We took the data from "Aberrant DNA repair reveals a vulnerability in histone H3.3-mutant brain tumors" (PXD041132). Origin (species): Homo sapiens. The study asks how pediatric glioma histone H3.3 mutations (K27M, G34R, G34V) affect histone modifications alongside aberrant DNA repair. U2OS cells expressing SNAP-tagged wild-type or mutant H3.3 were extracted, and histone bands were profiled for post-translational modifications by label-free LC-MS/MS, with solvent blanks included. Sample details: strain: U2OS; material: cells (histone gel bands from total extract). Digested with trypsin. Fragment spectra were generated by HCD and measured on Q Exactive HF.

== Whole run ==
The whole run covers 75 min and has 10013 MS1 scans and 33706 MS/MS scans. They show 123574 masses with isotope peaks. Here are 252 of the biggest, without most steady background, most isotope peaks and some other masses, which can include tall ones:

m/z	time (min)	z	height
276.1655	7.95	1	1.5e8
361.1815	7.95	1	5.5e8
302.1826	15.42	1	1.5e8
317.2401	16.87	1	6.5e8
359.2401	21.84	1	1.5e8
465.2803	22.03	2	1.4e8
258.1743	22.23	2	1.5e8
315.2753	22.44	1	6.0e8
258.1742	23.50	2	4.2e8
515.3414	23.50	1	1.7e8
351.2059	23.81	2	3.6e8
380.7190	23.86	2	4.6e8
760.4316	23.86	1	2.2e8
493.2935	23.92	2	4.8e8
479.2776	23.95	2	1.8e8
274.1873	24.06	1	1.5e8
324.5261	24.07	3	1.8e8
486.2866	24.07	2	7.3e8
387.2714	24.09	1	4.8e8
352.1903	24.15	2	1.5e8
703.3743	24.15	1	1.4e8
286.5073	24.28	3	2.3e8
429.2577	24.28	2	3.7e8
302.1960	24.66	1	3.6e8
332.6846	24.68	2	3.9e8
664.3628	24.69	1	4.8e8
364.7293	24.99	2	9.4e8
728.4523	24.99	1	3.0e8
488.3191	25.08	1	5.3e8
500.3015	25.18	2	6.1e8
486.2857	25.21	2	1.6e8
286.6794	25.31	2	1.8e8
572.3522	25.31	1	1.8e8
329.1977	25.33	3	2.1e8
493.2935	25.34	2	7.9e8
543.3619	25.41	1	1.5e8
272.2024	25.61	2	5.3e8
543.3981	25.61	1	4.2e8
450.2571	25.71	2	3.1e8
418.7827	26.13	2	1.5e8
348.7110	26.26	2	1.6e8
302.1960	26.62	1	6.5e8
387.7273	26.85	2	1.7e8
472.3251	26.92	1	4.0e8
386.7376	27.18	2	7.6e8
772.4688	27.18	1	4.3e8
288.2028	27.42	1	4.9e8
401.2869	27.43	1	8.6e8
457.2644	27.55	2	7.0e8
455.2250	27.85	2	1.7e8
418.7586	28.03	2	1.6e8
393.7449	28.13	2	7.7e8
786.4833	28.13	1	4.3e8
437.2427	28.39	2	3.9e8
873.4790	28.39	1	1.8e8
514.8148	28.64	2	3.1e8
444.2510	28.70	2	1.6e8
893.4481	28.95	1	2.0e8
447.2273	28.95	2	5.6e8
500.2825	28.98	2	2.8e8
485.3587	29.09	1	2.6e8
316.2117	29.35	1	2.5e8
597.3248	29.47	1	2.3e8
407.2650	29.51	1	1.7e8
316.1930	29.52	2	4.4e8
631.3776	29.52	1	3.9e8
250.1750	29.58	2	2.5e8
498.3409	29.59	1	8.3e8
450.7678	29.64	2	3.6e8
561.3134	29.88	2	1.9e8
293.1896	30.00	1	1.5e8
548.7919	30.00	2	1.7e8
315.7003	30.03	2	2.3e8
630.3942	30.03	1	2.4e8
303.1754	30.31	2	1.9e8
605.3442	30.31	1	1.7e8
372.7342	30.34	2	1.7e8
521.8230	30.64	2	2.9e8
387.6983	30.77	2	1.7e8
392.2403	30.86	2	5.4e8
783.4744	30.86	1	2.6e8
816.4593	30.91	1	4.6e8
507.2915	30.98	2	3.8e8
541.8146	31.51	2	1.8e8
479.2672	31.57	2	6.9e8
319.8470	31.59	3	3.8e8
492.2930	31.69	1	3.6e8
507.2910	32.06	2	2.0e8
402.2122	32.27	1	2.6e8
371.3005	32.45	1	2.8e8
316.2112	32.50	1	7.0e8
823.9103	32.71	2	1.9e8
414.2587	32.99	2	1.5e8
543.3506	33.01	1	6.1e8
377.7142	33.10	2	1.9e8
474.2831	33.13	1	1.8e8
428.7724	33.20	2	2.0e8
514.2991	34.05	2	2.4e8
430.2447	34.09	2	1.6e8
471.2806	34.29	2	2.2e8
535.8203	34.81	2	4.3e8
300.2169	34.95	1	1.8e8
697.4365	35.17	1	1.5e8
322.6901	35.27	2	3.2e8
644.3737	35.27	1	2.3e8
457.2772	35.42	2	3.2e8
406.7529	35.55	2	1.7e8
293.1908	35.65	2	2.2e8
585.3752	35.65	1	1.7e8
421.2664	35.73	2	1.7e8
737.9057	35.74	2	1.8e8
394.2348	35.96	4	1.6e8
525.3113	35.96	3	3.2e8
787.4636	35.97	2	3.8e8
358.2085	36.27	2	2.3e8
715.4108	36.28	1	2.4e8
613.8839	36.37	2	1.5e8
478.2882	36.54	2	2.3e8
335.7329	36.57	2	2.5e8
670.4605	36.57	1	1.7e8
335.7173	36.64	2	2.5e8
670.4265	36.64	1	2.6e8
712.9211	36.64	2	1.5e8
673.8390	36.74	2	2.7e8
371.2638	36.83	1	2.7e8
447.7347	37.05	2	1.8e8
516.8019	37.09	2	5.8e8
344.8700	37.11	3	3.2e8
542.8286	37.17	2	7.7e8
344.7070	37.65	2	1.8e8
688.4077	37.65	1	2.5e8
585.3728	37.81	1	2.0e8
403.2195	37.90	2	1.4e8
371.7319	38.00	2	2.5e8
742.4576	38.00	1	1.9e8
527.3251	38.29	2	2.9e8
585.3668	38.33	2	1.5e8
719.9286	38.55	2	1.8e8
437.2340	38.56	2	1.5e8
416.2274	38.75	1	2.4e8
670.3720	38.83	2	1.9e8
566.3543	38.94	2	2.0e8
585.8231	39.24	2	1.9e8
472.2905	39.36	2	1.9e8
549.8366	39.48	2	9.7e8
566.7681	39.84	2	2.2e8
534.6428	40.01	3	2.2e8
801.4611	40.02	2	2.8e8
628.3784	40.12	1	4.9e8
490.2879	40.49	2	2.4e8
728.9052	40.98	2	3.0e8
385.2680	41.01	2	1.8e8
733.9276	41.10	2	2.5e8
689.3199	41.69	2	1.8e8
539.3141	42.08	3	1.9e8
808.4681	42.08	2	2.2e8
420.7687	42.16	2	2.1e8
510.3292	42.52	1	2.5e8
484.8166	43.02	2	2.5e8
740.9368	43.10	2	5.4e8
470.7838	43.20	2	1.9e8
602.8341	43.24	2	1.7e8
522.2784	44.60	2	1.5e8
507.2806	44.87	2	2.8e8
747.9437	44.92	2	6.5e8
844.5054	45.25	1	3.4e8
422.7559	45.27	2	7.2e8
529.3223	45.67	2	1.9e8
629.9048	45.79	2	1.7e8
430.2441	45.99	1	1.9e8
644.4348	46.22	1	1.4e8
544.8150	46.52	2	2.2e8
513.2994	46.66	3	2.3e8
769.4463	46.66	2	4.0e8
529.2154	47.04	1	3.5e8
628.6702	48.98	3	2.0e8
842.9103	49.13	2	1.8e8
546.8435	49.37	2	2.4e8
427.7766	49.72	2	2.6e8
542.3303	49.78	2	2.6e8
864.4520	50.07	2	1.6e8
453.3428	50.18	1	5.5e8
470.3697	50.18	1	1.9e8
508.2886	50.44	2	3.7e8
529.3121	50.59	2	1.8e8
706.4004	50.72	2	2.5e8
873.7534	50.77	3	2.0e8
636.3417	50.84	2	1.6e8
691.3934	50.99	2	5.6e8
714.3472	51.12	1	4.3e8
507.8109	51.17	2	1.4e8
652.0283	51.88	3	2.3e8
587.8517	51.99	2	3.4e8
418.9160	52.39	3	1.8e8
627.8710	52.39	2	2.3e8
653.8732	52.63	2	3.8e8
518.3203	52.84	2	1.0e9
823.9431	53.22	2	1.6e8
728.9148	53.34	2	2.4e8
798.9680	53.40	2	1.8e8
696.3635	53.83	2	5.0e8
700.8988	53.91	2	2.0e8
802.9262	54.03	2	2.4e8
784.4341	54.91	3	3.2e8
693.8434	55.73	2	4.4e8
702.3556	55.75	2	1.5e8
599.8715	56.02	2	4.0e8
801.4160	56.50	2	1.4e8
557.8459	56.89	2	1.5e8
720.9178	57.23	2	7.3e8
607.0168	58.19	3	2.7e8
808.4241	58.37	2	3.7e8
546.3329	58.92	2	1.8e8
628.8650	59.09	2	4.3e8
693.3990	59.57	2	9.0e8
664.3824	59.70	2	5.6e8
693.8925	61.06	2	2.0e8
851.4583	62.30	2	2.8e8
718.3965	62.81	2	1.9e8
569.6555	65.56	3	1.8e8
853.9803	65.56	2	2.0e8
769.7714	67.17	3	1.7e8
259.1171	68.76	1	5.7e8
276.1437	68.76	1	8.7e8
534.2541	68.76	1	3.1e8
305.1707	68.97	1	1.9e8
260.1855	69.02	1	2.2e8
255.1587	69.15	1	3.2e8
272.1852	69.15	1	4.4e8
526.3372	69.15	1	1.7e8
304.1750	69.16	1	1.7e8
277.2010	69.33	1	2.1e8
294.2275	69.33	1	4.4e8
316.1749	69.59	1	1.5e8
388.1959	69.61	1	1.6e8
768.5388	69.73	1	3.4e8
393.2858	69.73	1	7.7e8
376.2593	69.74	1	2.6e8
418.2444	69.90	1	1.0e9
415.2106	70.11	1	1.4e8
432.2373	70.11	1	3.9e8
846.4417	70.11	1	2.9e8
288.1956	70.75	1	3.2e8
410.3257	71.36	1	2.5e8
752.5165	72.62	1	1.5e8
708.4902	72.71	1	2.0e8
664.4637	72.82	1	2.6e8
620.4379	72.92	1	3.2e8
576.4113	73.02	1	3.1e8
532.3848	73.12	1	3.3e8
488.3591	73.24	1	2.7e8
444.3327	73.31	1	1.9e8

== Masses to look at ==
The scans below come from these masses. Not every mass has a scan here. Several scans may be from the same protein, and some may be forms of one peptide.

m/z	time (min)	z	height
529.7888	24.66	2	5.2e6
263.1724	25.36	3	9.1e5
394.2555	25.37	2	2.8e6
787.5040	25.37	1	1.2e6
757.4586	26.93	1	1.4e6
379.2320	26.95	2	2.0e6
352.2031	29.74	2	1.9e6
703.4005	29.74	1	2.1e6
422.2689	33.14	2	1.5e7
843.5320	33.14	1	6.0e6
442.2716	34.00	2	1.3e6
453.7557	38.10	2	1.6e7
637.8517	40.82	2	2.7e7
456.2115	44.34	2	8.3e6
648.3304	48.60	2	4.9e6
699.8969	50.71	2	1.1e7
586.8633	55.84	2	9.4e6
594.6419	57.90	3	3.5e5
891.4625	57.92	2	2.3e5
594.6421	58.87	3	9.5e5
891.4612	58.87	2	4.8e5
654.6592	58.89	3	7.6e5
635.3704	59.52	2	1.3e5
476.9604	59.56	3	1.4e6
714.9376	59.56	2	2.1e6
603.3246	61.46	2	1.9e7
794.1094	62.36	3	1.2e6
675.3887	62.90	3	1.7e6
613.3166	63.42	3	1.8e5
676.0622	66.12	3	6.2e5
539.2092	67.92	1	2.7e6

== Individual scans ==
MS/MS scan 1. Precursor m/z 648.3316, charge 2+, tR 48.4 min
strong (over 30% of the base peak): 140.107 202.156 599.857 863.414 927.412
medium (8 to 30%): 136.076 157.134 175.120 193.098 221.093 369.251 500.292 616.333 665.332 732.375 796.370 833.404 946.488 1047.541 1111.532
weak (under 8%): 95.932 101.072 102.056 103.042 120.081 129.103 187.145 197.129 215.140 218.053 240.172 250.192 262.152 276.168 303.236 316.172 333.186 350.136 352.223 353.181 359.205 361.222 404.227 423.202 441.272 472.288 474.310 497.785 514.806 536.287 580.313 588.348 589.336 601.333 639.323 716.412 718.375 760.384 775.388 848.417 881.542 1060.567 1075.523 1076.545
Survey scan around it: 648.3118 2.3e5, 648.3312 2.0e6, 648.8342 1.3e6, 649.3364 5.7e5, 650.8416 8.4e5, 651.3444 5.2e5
Putative peptide: K[+56.0262]K[+56.0262]MMEIM[+15.9949]TR (85%)
Protein: Small ribosomal subunit protein eS1 (RPS3A, P61247)
Identified fragments: 175.120 -> y_1, 276.168 -> y_2, 423.202 -> y_3, 536.287 -> y_4, 665.332 -> y_5, 796.370 -> y_6, 927.412 -> y_7, 1111.532 -> y_8, 369.251 -> b_2, 500.292 -> b_3, 316.172 -> b_4++, 359.205 -> y_3-CH4SO, 472.288 -> y_4-CH4SO, 601.333 -> y_5-CH4SO, 732.375 -> y_6-CH4SO, 863.414 -> y_7-CH4SO, 1047.541 -> y_8-CH4SO, 352.223 -> b_2-NH3, 157.134 -> a_1, 616.333 -> precursor-CH4SO++, 639.323 -> precursor-H2O++, 102.056 -> Imm-E

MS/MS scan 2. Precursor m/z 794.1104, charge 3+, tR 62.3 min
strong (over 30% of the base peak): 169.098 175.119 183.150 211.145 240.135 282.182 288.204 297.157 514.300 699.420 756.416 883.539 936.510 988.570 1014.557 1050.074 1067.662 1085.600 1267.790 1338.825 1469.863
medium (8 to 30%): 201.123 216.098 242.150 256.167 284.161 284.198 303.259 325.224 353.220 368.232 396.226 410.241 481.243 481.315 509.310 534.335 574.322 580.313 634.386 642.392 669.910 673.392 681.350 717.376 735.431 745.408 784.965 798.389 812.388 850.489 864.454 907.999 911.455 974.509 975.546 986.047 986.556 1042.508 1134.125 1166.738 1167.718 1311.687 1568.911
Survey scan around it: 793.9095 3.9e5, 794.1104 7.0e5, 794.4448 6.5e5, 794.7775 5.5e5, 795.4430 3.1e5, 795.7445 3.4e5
Putative peptide: LPAAGVGDMVMATVK[+56.0262]K[+56.0262]GKPELR (90%)
Protein: Large ribosomal subunit protein uL14 (RPL23, P62829)
Identified fragments: 175.119 -> y_1, 288.204 -> y_2, 514.300 -> y_4, 642.392 -> y_5, 699.420 -> y_6, 883.539 -> y_7, 1067.662 -> y_8, 534.335 -> y_8++, 1166.738 -> y_9, 1267.790 -> y_10, 634.386 -> y_10++, 1338.825 -> y_11, 669.910 -> y_11++, 1469.863 -> y_12, 735.431 -> y_12++, 1568.911 -> y_13, 784.965 -> y_13++, 850.489 -> y_14++, 907.999 -> y_15++, 936.510 -> y_16++, 986.047 -> y_17++, 1014.557 -> y_18++, 1050.074 -> y_19++, 1085.600 -> y_20++, 1134.125 -> y_21++, 756.416 -> y_21+++, 211.145 -> b_2, 282.182 -> b_3, 353.220 -> b_4, 410.241 -> b_5, 509.310 -> b_6, 1042.508 -> b_11, 183.150 -> a_2, 325.224 -> a_4, 481.315 -> a_6, 169.098 -> int. PA, 201.123 -> int. TV, 240.135 -> int. PAA, 242.150 -> int. K[+56.0262]G, 284.198 -> int. VK[+56.0262], 297.157 -> int. PAAG, 396.226 -> int. PAAGV, 986.556 -> y_17++ iso1

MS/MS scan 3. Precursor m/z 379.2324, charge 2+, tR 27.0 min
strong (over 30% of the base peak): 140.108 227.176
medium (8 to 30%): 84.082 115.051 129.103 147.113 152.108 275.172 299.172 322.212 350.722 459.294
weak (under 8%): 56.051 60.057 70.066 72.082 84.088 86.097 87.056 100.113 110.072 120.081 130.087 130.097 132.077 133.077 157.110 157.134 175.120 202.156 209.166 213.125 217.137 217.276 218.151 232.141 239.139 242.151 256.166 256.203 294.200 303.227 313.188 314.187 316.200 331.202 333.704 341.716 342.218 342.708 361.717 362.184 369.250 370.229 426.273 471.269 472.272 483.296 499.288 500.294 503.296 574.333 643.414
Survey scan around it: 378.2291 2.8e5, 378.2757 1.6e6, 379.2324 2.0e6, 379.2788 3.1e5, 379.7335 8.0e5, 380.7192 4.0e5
Putative peptide: GGK[+56.0262]K[+56.0262]GAK (90%)
Protein: Small ribosomal subunit protein eS1 (RPS3A, P61247)
Identified fragments: 147.113 -> y_1, 218.151 -> y_2, 275.172 -> y_3, 459.294 -> y_4, 643.414 -> y_5, 322.212 -> y_5++, 350.722 -> y_6++, 115.051 -> b_2, 299.172 -> b_3, 483.296 -> b_4, 242.151 -> b_4++, 129.103 -> y_1-H2O, 130.087 -> y_1-NH3, 87.056 -> a_2, 370.229 -> precursor-H2O++, 313.188 -> int. K[+56.0262]GA, 426.273 -> int. GK[+56.0262]K[+56.0262], 84.082 -> Imm-K-NH3

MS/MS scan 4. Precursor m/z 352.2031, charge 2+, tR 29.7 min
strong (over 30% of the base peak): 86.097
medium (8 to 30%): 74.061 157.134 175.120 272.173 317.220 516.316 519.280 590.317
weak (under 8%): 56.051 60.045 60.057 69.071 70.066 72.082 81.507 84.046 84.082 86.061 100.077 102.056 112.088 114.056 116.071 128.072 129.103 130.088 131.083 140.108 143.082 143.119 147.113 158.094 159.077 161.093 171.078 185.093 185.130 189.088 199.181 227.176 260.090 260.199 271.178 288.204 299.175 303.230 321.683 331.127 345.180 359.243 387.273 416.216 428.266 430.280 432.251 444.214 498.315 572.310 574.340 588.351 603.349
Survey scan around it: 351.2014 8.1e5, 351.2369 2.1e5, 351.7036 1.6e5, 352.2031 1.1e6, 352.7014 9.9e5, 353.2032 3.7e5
Putative peptide: IASDGLK (98%)
Protein: Small ribosomal subunit protein eS1 (RPS3A, P61247)
Identified fragments: 147.113 -> y_1, 260.199 -> y_2, 317.220 -> y_3, 432.251 -> y_4, 519.280 -> y_5, 590.317 -> y_6, 185.130 -> b_2, 444.214 -> b_5, 129.103 -> y_1-H2O, 130.088 -> y_1-NH3, 572.310 -> y_6-H2O, 157.134 -> a_2, 416.216 -> a_5, 131.083 -> int. AS-CO, 159.077 -> int. AS, 260.090 -> int. SDG, 331.127 -> int. ASDG, 60.045 -> Imm-S, 84.082 -> Imm-K-NH3, 86.097 -> Imm-L/I

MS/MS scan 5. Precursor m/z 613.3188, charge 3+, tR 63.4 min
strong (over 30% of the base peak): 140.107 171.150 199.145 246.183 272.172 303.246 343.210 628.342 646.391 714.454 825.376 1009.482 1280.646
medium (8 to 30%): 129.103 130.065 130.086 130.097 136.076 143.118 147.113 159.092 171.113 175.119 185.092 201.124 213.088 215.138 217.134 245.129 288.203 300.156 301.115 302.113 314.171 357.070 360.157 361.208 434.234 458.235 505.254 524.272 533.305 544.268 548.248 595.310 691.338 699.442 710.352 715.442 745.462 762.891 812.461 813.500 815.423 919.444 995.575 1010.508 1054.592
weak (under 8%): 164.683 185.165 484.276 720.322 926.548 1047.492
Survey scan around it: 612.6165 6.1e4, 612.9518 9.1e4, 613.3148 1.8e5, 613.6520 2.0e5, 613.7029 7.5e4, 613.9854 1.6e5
Putative peptide: VVDPFSK[+56.0262]K[+56.0262]DWYDVK (90%)
Protein: Small ribosomal subunit protein eS1 (RPS3A, P61247)
Identified fragments: 147.113 -> y_1, 246.183 -> y_2, 361.208 -> y_3, 524.272 -> y_4, 710.352 -> y_5, 825.376 -> y_6, 505.254 -> y_7++, 1280.646 -> y_9, 762.891 -> y_11++, 199.145 -> b_2, 314.171 -> b_3, 129.103 -> y_1-H2O, 130.086 -> y_1-NH3, 171.150 -> a_2, 360.157 -> int. DPF, 484.276 -> int. K[+56.0262]K[+56.0262]D, 136.076 -> Imm-Y, 159.092 -> Imm-W

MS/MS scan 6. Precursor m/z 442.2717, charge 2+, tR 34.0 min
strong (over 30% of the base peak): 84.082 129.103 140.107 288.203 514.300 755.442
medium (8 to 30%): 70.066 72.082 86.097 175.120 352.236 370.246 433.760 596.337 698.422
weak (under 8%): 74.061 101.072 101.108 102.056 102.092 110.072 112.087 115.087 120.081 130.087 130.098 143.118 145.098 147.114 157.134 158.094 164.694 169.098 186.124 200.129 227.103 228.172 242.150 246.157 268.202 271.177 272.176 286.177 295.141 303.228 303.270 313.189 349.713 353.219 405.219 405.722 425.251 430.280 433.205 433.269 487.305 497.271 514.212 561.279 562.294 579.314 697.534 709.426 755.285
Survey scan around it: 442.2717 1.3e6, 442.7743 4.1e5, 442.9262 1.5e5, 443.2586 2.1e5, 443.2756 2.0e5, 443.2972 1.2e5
Relative to scan 2, this peptide measures about 1496.78 Da lighter. Recurring here: that scan's y_1, y_2 and y_4.
Putative peptide: KGK[+56.0262]PELR (90%)
Protein: Large ribosomal subunit protein uL14 (RPL23, P62829)
Identified fragments: 175.120 -> y_1, 288.203 -> y_2, 514.300 -> y_4, 698.422 -> y_5, 349.713 -> y_5++, 755.442 -> y_6, 186.124 -> b_2, 370.246 -> b_3, 596.337 -> b_5, 709.426 -> b_6, 158.094 -> y_1-NH3, 271.177 -> y_2-NH3, 497.271 -> y_4-NH3, 169.098 -> b_2-NH3, 352.236 -> b_3-H2O, 353.219 -> b_3-NH3, 579.314 -> b_5-NH3, 101.108 -> a_1, 433.269 -> precursor-H2O++, 433.760 -> precursor-NH3++, 227.103 -> int. PE, 242.150 -> int. GK[+56.0262], 70.066 -> Imm-P, 84.082 -> Imm-K-NH3, 86.097 -> Imm-L/I, 102.056 -> Imm-E, 112.087 -> Imm-R-NH3

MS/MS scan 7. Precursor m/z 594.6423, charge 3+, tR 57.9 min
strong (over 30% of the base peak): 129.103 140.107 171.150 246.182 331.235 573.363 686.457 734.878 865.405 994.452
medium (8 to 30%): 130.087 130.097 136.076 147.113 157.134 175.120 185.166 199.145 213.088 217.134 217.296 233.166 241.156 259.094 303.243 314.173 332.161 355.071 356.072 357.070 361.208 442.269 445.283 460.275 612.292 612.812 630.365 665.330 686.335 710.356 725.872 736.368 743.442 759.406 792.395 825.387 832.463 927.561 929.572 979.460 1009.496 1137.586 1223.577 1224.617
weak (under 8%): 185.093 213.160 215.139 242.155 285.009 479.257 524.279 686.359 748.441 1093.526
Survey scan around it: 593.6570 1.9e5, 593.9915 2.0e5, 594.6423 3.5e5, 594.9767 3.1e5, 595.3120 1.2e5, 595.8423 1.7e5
Against scan 5, the neutral mass is about 56.03 Da lighter. Recurring here: scan 5's b_2, b_3, y_1, y_2, y_3, y_4, y_5 and y_6. Moved by the same mass, divided by the ion's charge: that scan's y_9 to 1224.617, y_11++ to 734.878.
Putative peptide: VVDPFSKK[+56.0262]DWYDVK (85%)
Protein: Small ribosomal subunit protein eS1 (RPS3A, P61247)
Identified fragments: 147.113 -> y_1, 246.182 -> y_2, 361.208 -> y_3, 524.279 -> y_4, 710.356 -> y_5, 825.387 -> y_6, 1009.496 -> y_7, 1137.586 -> y_8, 1224.617 -> y_9, 612.812 -> y_9++, 686.359 -> y_10++, 734.878 -> y_11++, 792.395 -> y_12++, 199.145 -> b_2, 314.173 -> b_3, 129.103 -> y_1-H2O, 130.087 -> y_1-NH3, 725.872 -> y_11-H2O++, 171.150 -> a_2, 332.161 -> int. PFS, 759.406 -> int. PFSKK[+56.0262]D, 136.076 -> Imm-Y

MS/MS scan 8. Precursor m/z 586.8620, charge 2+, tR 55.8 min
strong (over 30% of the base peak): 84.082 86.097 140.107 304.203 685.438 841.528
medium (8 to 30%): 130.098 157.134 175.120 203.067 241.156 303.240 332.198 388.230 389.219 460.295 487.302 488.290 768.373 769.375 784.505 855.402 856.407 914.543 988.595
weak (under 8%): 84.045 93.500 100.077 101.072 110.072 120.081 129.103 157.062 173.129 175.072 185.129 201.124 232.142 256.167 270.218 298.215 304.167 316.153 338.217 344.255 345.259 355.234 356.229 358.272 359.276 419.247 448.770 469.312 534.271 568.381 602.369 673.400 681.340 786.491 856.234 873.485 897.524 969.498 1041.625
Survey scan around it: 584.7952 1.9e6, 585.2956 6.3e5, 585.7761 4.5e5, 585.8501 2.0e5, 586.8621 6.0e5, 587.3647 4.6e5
Putative peptide: K[+56.0262]FGVVVVGVGR (90%)
Protein: Biliverdin reductase A (BLVRA, P53004)
Identified fragments: 175.120 -> y_1, 232.142 -> y_2, 388.230 -> y_4, 487.302 -> y_5, 685.438 -> y_7, 784.505 -> y_8, 841.528 -> y_9, 988.595 -> y_10, 332.198 -> b_2, 389.219 -> b_3, 488.290 -> b_4, 157.134 -> a_1, 304.203 -> a_2, 460.295 -> a_4, 256.167 -> int. GVV, 298.215 -> int. VVV, 304.167 -> int. FGV, 355.234 -> int. GVVV, 120.081 -> Imm-F

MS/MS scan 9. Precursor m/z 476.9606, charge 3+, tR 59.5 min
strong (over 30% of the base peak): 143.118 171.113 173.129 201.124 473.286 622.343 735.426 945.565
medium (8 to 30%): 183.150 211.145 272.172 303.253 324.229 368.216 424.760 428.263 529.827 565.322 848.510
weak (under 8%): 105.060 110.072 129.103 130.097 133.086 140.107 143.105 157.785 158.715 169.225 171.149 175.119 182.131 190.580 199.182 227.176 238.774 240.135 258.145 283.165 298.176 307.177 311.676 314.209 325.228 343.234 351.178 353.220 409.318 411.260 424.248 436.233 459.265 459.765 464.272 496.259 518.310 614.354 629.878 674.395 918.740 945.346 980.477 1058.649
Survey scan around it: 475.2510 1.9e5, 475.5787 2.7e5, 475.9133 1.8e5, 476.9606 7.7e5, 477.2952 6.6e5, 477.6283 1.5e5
Putative peptide: AVSILPLLGHGVPR (99%)
Protein: WW domain-binding protein 11 (WBP11, Q9Y2W2)
Identified fragments: 175.119 -> y_1, 272.172 -> y_2, 428.263 -> y_4, 565.322 -> y_5, 283.165 -> y_5++, 622.343 -> y_6, 311.676 -> y_6++, 735.426 -> y_7, 368.216 -> y_7++, 848.510 -> y_8, 424.760 -> y_8++, 945.565 -> y_9, 473.286 -> y_9++, 171.113 -> b_2, 258.145 -> b_3, 529.827 -> b_11++, 240.135 -> b_3-H2O, 353.220 -> b_4-H2O, 143.118 -> a_2, 173.129 -> int. SI-CO, 183.150 -> int. LP-CO, 199.182 -> int. IL-CO, 201.124 -> int. SI, 211.145 -> int. LP, 227.176 -> int. IL, 314.209 -> int. SIL, 324.229 -> int. ILP, 351.178 -> int. GHGV, 411.260 -> int. SILP, 518.310 -> int. PLLGH, 110.072 -> Imm-H

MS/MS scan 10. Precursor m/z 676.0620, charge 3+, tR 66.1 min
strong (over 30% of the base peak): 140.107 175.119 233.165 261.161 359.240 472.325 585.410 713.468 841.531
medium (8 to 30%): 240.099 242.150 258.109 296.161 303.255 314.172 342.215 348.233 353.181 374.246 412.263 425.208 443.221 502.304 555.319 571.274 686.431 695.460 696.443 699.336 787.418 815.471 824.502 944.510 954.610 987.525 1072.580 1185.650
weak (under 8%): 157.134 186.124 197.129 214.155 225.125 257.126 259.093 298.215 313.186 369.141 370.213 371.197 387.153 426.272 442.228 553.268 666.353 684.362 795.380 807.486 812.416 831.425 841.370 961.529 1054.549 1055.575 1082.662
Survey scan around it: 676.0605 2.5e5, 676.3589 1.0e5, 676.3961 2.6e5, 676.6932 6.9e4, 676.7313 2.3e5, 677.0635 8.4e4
Putative peptide: LFIQK[+56.0262]EEQLQQILK[+56.0262]R (90%)
Protein: CDK-activating kinase assembly factor MAT1 (MNAT1, P51948)
Identified fragments: 175.119 -> y_1, 359.240 -> y_2, 472.325 -> y_3, 585.410 -> y_4, 713.468 -> y_5, 841.531 -> y_6, 954.610 -> y_7, 1082.662 -> y_8, 261.161 -> b_2, 374.246 -> b_3, 502.304 -> b_4, 686.431 -> b_5, 815.471 -> b_6, 944.510 -> b_7, 1072.580 -> b_8, 1185.650 -> b_9, 342.215 -> y_2-NH3, 696.443 -> y_5-NH3, 824.502 -> y_6-NH3, 1054.549 -> b_8-H2O, 233.165 -> a_2, 214.155 -> int. IQ-CO, 240.099 -> int. EQ-H2O, 242.150 -> int. IQ, 257.126 -> int. QQ, 258.109 -> int. EQ, 259.093 -> int. EE, 296.161 -> int. K[+56.0262]E-H2O, 298.215 -> int. LK[+56.0262], 313.186 -> int. QK[+56.0262], 314.172 -> int. K[+56.0262]E, 369.141 -> int. EEQ-H2O, 387.153 -> int. EEQ, 426.272 -> int. IQK[+56.0262], 442.228 -> int. QK[+56.0262]E, 555.319 -> int. IQK[+56.0262]E, 571.274 -> int. QK[+56.0262]EE

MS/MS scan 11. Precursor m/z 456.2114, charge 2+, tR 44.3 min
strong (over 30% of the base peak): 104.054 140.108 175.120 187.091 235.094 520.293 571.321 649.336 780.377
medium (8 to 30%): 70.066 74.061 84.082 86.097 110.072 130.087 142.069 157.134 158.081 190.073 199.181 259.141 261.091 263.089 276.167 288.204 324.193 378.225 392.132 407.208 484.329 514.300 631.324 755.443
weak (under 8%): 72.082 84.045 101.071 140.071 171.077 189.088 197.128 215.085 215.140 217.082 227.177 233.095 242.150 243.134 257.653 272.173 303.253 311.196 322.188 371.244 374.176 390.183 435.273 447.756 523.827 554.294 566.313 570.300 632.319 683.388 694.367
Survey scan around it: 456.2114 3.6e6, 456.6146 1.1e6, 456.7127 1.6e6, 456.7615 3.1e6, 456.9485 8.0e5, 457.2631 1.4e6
Putative peptide: MMEIMTR (99%)
Protein: Small ribosomal subunit protein eS1 (RPS3A, P61247)
Identified fragments: 175.120 -> y_1, 276.167 -> y_2, 407.208 -> y_3, 520.293 -> y_4, 649.336 -> y_5, 780.377 -> y_6, 263.089 -> b_2, 392.132 -> b_3, 259.141 -> y_2-NH3, 390.183 -> y_3-NH3, 631.324 -> y_5-H2O, 235.094 -> a_2, 215.085 -> int. MT-H2O, 215.140 -> int. EI-CO, 233.095 -> int. MT, 243.134 -> int. EI, 261.091 -> int. ME, 374.176 -> int. MEI, 74.061 -> Imm-T, 84.045 -> Imm-E-H2O, 86.097 -> Imm-L/I, 104.054 -> Imm-M

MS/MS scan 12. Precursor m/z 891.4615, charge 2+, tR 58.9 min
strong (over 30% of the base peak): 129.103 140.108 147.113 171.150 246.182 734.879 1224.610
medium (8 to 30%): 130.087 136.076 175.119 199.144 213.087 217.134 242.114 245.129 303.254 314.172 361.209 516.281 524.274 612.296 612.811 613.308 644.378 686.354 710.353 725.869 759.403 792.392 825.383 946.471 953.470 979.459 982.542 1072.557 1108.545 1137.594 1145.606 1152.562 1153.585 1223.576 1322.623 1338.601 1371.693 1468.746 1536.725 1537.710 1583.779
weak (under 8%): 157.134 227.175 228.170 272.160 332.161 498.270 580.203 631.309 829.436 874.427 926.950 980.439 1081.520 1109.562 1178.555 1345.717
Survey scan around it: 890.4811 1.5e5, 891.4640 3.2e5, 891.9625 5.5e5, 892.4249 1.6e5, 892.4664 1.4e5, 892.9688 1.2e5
The same neutral mass as scan 7, in a different charge state. A modification may sit on another residue here, which would move the fragments between the two sites. Recurring here: scan 7's y_5, y_6, y_8, y_9, y_9++, y_10++, y_11++ and y_12++.
Putative peptide: VVDPFSK[+56.0262]KDWYDVK (90%)
Protein: Small ribosomal subunit protein eS1 (RPS3A, P61247)
Identified fragments: 147.113 -> y_1, 246.182 -> y_2, 361.209 -> y_3, 524.274 -> y_4, 710.353 -> y_5, 825.383 -> y_6, 953.470 -> y_7, 1137.594 -> y_8, 1224.610 -> y_9, 612.811 -> y_9++, 1371.693 -> y_10, 686.354 -> y_10++, 1468.746 -> y_11, 734.879 -> y_11++, 1583.779 -> y_12, 792.392 -> y_12++, 199.144 -> b_2, 314.172 -> b_3, 829.436 -> b_7, 1072.557 -> b_9, 1536.725 -> b_12, 129.103 -> y_1-H2O, 130.087 -> y_1-NH3, 228.170 -> y_2-H2O, 725.869 -> y_11-H2O++, 171.150 -> a_2, 213.087 -> int. DP, 217.134 -> int. PF-CO, 245.129 -> int. PF, 272.160 -> int. SK[+56.0262], 332.161 -> int. PFS, 516.281 -> int. PFSK[+56.0262], 580.203 -> int. DWYD, 644.378 -> int. PFSK[+56.0262]K, 759.403 -> int. PFSK[+56.0262]KD, 136.076 -> Imm-Y, 613.308 -> y_9++ iso1

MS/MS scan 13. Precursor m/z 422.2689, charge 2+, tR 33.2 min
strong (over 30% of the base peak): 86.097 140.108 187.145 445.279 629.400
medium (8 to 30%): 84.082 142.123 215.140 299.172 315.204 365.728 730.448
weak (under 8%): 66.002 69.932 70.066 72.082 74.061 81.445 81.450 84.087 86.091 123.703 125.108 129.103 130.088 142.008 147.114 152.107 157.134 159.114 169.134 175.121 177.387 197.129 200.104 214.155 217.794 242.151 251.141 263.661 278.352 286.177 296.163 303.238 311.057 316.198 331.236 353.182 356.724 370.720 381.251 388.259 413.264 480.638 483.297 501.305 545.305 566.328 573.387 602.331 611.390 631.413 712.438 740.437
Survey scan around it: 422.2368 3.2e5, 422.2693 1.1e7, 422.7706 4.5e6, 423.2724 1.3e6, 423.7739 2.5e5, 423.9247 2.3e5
Putative peptide: LTK[+56.0262]GGK[+56.0262]K (90%)
Protein: Small ribosomal subunit protein eS1 (RPS3A, P61247)
Identified fragments: 147.114 -> y_1, 331.236 -> y_2, 388.259 -> y_3, 445.279 -> y_4, 629.400 -> y_5, 315.204 -> y_5++, 730.448 -> y_6, 365.728 -> y_6++, 215.140 -> b_2, 129.103 -> y_1-H2O, 130.088 -> y_1-NH3, 712.438 -> y_6-H2O, 356.724 -> y_6-H2O++, 197.129 -> b_2-H2O, 381.251 -> b_3-H2O, 187.145 -> a_2, 413.264 -> precursor-H2O++, 214.155 -> int. K[+56.0262]G-CO, 242.151 -> int. K[+56.0262]G, 286.177 -> int. TK[+56.0262], 299.172 -> int. K[+56.0262]GG, 483.297 -> int. K[+56.0262]GGK[+56.0262], 74.061 -> Imm-T, 84.082 -> Imm-K-NH3, 86.097 -> Imm-L/I

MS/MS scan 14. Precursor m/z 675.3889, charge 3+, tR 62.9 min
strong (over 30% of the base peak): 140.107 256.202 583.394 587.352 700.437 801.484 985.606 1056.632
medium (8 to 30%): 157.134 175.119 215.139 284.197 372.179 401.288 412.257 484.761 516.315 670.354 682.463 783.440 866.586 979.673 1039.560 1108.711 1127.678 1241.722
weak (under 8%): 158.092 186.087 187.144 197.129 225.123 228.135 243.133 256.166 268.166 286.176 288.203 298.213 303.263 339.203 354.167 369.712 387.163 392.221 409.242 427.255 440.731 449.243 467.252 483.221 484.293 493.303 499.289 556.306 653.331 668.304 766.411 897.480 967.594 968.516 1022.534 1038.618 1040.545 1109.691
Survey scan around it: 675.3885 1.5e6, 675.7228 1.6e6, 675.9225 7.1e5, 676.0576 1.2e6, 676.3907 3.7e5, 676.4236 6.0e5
Putative peptide: [+56.0262]-KVQSGNINAAK[+56.0262]TIADIIR (45%) / K[+56.0262]VQSGNINAAK[+56.0262]TIADIIR (45%)
The doubt is over which residue is modified.
Protein: T-complex protein 1 subunit gamma (CCT3, P49368)
Identified fragments (first sequence): 175.119 -> y_1, 288.203 -> y_2, 401.288 -> y_3, 516.315 -> y_4, 587.352 -> y_5, 700.437 -> y_6, 801.484 -> y_7, 985.606 -> y_8, 493.303 -> y_8++, 1056.632 -> y_9, 1127.678 -> y_10, 1241.722 -> y_11, 284.197 -> b_2, 412.257 -> b_3, 499.289 -> b_4, 556.306 -> b_5, 670.354 -> b_6, 783.440 -> b_7, 392.221 -> b_7++, 897.480 -> b_8, 449.243 -> b_8++, 968.516 -> b_9, 484.761 -> b_9++, 1039.560 -> b_10, 158.092 -> y_1-NH3, 967.594 -> y_8-H2O, 653.331 -> b_6-NH3, 766.411 -> b_7-NH3, 440.731 -> b_8-NH3++, 1022.534 -> b_10-NH3, 157.134 -> a_1, 256.202 -> a_2, 186.087 -> int. NA, 187.144 -> int. TI-CO, 197.129 -> int. TI-H2O, 215.139 -> int. TI, 228.135 -> int. VQ, 256.166 -> int. AK[+56.0262], 268.166 -> int. K[+56.0262]T-H2O, 286.176 -> int. K[+56.0262]T, 387.163 -> int. QSGN

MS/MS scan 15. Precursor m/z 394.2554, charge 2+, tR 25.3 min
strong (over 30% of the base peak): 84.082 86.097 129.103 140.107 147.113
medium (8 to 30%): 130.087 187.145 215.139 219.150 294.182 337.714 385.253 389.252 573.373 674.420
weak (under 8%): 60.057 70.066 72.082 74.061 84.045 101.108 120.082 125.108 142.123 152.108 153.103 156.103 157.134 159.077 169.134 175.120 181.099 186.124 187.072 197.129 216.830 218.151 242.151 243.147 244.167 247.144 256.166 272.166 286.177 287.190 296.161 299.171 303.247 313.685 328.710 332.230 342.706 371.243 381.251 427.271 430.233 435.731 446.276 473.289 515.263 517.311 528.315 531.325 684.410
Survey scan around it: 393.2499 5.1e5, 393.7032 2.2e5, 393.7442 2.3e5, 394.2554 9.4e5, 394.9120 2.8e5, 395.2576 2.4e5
Relative to scan 13, the neutral mass is about 56.03 Da lighter. Shared peaks include that scan's b_2 and y_1. Shifted by that mass, divided by the ion's charge: that scan's y_3 to 332.230, y_4 to 389.252, y_5 to 573.373, y_5++ to 287.190, y_6 to 674.420.
Putative peptide: LTK[+56.0262]GGKK (90%)
Protein: Small ribosomal subunit protein eS1 (RPS3A, P61247)
Identified fragments: 147.113 -> y_1, 332.230 -> y_3, 389.252 -> y_4, 573.373 -> y_5, 287.190 -> y_5++, 674.420 -> y_6, 337.714 -> y_6++, 215.139 -> b_2, 129.103 -> y_1-H2O, 130.087 -> y_1-NH3, 371.243 -> y_4-H2O, 328.710 -> y_6-H2O++, 197.129 -> b_2-H2O, 381.251 -> b_3-H2O, 187.145 -> a_2, 385.253 -> precursor-H2O++, 186.124 -> int. GK, 242.151 -> int. K[+56.0262]G, 243.147 -> int. GGK, 286.177 -> int. TK[+56.0262], 299.171 -> int. K[+56.0262]GG, 74.061 -> Imm-T, 84.082 -> Imm-K-NH3, 86.097 -> Imm-L/I, 101.108 -> Imm-K

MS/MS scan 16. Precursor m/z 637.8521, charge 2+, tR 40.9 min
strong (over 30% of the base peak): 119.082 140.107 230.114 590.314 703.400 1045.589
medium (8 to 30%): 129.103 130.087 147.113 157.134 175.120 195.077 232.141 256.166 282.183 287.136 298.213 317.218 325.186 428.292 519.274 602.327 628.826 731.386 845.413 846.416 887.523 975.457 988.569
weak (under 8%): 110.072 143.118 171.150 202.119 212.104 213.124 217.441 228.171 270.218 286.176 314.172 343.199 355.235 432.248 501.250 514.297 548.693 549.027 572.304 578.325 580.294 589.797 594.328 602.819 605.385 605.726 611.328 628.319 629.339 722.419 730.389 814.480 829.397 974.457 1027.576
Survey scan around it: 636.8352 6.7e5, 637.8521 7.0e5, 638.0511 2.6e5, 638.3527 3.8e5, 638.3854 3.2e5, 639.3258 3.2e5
Against scan 4, the neutral mass is about 571.30 Da heavier. The peaks in common include that scan's y_1, y_3, y_4, y_5 and y_6.
Putative peptide: TQGTK[+56.0262]IASDGLK (90%)
Protein: Small ribosomal subunit protein eS1 (RPS3A, P61247)
Identified fragments: 147.113 -> y_1, 317.218 -> y_3, 432.248 -> y_4, 519.274 -> y_5, 590.314 -> y_6, 703.400 -> y_7, 887.523 -> y_8, 988.569 -> y_9, 1045.589 -> y_10, 230.114 -> b_2, 287.136 -> b_3, 572.304 -> b_5, 343.199 -> b_6++, 129.103 -> y_1-H2O, 130.087 -> y_1-NH3, 1027.576 -> y_10-H2O, 514.297 -> y_10-H2O++, 578.325 -> y_11-H2O++, 212.104 -> b_2-H2O, 202.119 -> a_2, 629.339 -> precursor-NH3++, 270.218 -> int. K[+56.0262]I-CO, 286.176 -> int. TK[+56.0262], 298.213 -> int. K[+56.0262]I

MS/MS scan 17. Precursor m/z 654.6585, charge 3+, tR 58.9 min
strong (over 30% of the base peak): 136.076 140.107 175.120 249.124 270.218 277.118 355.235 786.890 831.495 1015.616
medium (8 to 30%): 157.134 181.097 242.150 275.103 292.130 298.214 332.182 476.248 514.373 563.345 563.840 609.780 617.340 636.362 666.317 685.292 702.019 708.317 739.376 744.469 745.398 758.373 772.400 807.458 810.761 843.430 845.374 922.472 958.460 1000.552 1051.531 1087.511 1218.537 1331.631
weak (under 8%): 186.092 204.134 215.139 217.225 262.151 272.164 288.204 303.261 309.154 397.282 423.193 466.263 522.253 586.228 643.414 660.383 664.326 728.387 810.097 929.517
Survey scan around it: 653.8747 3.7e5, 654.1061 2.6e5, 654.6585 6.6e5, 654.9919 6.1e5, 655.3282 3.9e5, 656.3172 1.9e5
Putative peptide: FELGK[+56.0262]LMELHGEGSSSGK (90%)
Protein: Small ribosomal subunit protein eS1 (RPS3A, P61247)
Identified fragments: 204.134 -> y_2, 522.253 -> y_6, 708.317 -> y_8, 845.374 -> y_9, 423.193 -> y_9++, 958.460 -> y_10, 1087.511 -> y_11, 1218.537 -> y_12, 609.780 -> y_12++, 1331.631 -> y_13, 666.317 -> y_13++, 758.373 -> y_14++, 786.890 -> y_15++, 843.430 -> y_16++, 277.118 -> b_2, 249.124 -> a_2, 355.235 -> int. LGK[+56.0262]

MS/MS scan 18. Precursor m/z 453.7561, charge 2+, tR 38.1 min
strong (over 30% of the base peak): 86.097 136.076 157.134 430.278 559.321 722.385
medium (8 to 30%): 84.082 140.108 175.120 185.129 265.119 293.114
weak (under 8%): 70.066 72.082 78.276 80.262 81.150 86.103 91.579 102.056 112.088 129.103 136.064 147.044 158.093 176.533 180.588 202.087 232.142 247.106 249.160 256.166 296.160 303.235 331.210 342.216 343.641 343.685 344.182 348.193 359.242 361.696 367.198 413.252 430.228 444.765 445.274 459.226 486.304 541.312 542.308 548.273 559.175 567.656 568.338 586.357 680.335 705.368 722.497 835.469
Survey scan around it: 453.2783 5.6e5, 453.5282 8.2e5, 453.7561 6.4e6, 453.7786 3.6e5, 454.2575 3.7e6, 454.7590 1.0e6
Putative peptide: ALYEAK[+56.0262]R (90%)
Protein: Integrin alpha-3 (ITGA3, P26006)
Identified fragments: 175.120 -> y_1, 359.242 -> y_2, 430.278 -> y_3, 559.321 -> y_4, 722.385 -> y_5, 361.696 -> y_5++, 835.469 -> y_6, 185.129 -> b_2, 348.193 -> b_3, 548.273 -> b_5, 158.093 -> y_1-NH3, 342.216 -> y_2-NH3, 413.252 -> y_3-NH3, 541.312 -> y_4-H2O, 459.226 -> b_4-H2O, 157.134 -> a_2, 256.166 -> int. AK[+56.0262], 265.119 -> int. YE-CO, 293.114 -> int. YE, 86.097 -> Imm-L/I, 102.056 -> Imm-E, 112.088 -> Imm-R-NH3, 136.076 -> Imm-Y

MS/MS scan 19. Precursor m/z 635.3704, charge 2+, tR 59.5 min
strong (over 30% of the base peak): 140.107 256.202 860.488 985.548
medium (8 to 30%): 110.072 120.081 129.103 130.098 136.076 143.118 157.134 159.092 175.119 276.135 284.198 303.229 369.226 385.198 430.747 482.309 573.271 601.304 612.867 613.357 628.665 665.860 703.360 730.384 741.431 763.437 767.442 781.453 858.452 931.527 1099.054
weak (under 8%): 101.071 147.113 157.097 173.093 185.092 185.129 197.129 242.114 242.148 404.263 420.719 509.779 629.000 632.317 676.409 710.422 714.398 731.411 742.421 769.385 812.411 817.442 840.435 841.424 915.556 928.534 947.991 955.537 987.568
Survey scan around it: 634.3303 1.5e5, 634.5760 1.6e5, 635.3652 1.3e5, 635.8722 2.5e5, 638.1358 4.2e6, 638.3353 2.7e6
Putative peptide: K[+56.0262]VGFALDLPPR via the M+1 peak (40%)
Protein: WW domain-binding protein 11 (WBP11, Q9Y2W2), if the peptide is right
Identified fragments: 175.119 -> y_1, 369.226 -> y_3, 482.309 -> y_4, 710.422 -> y_6, 781.453 -> y_7, 928.534 -> y_8, 985.548 -> y_9, 284.198 -> b_2, 157.134 -> a_1, 256.202 -> a_2, 276.135 -> int. GFA, 120.081 -> Imm-F

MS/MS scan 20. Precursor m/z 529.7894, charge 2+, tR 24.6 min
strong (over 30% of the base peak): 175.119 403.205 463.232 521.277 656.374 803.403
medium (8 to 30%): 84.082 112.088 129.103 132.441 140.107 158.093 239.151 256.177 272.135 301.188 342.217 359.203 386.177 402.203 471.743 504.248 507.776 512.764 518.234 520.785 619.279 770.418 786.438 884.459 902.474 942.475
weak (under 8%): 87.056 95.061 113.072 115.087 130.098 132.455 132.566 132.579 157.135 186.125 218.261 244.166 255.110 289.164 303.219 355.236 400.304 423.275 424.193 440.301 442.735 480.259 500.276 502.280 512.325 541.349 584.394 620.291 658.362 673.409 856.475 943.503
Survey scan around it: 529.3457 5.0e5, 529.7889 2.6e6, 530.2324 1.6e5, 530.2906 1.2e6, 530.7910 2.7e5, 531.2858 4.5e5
Putative peptide: VRK[+56.0262]TDNNR (90%)
Protein: T-complex protein 1 subunit gamma (CCT3, P49368)
Identified fragments: 175.119 -> y_1, 289.164 -> y_2, 403.205 -> y_3, 518.234 -> y_4, 619.279 -> y_5, 803.403 -> y_6, 402.203 -> y_6++, 480.259 -> y_7++, 256.177 -> b_2, 440.301 -> b_3, 541.349 -> b_4, 656.374 -> b_5, 770.418 -> b_6, 884.459 -> b_7, 442.735 -> b_7++, 158.093 -> y_1-NH3, 272.135 -> y_2-NH3, 386.177 -> y_3-NH3, 942.475 -> y_7-NH3, 471.743 -> y_7-NH3++, 239.151 -> b_2-NH3, 423.275 -> b_3-NH3, 520.785 -> precursor-H2O++, 521.277 -> precursor-NH3++, 87.056 -> Imm-N, 112.088 -> Imm-R-NH3

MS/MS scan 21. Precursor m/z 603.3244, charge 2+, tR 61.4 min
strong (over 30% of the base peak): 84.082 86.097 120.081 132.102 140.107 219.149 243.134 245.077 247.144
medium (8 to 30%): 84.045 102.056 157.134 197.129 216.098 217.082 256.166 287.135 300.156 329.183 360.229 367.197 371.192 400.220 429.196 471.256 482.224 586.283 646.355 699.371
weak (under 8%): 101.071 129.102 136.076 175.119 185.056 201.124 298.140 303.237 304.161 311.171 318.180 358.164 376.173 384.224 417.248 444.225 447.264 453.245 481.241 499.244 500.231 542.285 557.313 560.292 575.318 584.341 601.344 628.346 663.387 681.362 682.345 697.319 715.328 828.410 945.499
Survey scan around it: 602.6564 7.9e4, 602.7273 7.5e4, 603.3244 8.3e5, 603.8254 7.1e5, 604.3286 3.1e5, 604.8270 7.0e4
Putative peptide: FVLSQAK[+56.0262]DEL (90%)
Protein: Thioredoxin domain-containing protein 5 (TXNDC5, Q8NBS9)
Identified fragments: 132.102 -> y_1, 376.173 -> y_3, 560.292 -> y_4, 247.144 -> b_2, 360.229 -> b_3, 447.264 -> b_4, 575.318 -> b_5, 646.355 -> b_6, 945.499 -> b_8, 243.134 -> y_2-H2O, 358.164 -> y_3-H2O, 542.285 -> y_4-H2O, 371.192 -> y_6-H2O++, 828.410 -> y_7-H2O, 471.256 -> y_8-H2O++, 557.313 -> b_5-H2O, 628.346 -> b_6-H2O, 219.149 -> a_2, 201.124 -> int. LS, 216.098 -> int. SQ, 217.082 -> int. DE-CO, 245.077 -> int. DE, 256.166 -> int. AK[+56.0262], 287.135 -> int. SQA, 300.156 -> int. K[+56.0262]D, 311.171 -> int. LSQ-H2O, 329.183 -> int. LSQ, 384.224 -> int. QAK[+56.0262], 400.220 -> int. LSQA, 429.196 -> int. K[+56.0262]DE, 84.045 -> Imm-E-H2O, 86.097 -> Imm-L/I, 101.071 -> Imm-Q, 102.056 -> Imm-E, 120.081 -> Imm-F

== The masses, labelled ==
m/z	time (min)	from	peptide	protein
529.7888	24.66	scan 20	VRK[+56.0262]TDNNR	CCT3
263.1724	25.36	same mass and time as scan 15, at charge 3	LTK[+56.0262]GGKK	RPS3A
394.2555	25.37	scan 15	LTK[+56.0262]GGKK	RPS3A
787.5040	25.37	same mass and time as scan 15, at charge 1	LTK[+56.0262]GGKK	RPS3A
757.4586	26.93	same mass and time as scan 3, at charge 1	GGK[+56.0262]K[+56.0262]GAK	RPS3A
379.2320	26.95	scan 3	GGK[+56.0262]K[+56.0262]GAK	RPS3A
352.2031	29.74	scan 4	IASDGLK	RPS3A
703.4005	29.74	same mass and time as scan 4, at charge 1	IASDGLK	RPS3A
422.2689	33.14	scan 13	LTK[+56.0262]GGK[+56.0262]K	RPS3A
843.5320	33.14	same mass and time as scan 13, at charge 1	LTK[+56.0262]GGK[+56.0262]K	RPS3A
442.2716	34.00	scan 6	KGK[+56.0262]PELR	RPL23
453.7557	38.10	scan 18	ALYEAK[+56.0262]R	ITGA3
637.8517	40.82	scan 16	TQGTK[+56.0262]IASDGLK	RPS3A
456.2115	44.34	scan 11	MMEIMTR	RPS3A
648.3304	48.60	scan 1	K[+56.0262]K[+56.0262]MMEIM[+15.9949]TR	RPS3A
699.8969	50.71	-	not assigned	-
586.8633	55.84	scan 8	K[+56.0262]FGVVVVGVGR	BLVRA
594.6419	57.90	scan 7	VVDPFSKK[+56.0262]DWYDVK	RPS3A
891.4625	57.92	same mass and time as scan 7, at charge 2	VVDPFSKK[+56.0262]DWYDVK	RPS3A
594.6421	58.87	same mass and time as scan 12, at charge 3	VVDPFSK[+56.0262]KDWYDVK	RPS3A
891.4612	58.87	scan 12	VVDPFSK[+56.0262]KDWYDVK	RPS3A
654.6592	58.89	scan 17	FELGK[+56.0262]LMELHGEGSSSGK	RPS3A
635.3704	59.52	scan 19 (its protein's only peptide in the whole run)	K[+56.0262]VGFALDLPPR via the M+1 peak (only a guess)	WBP11, if the peptide is right (rests on one peptide)
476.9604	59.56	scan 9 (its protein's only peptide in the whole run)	AVSILPLLGHGVPR	WBP11 (rests on one peptide)
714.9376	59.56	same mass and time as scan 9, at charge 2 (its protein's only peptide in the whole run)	AVSILPLLGHGVPR	WBP11 (rests on one peptide)
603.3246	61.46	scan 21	FVLSQAK[+56.0262]DEL	TXNDC5
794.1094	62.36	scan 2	LPAAGVGDMVMATVK[+56.0262]K[+56.0262]GKPELR	RPL23
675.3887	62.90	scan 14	[+56.0262]-KVQSGNINAAK[+56.0262]TIADIIR (site uncertain)	CCT3
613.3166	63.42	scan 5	VVDPFSK[+56.0262]K[+56.0262]DWYDVK	RPS3A
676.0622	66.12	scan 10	LFIQK[+56.0262]EEQLQQILK[+56.0262]R	MNAT1
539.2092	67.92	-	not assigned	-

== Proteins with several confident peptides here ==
- Scans 1, 3, 4, 5, 7, 11, 12, 13, 15, 16 and 17: 8 peptides of Small ribosomal subunit protein eS1 (RPS3A, P61247). These scans cover residues 9-18, 21-34, 52-63, 166-174 and 223-240 of its 264 residues.
- Scans 2 and 6: 2 peptides of Large ribosomal subunit protein uL14 (RPL23, P62829). These scans cover residues 52-73 of its 140 residues.
- Scans 14 and 20: 2 peptides of T-complex protein 1 subunit gamma (CCT3, P49368). These scans cover residues 21-38 and 315-322 of its 545 residues.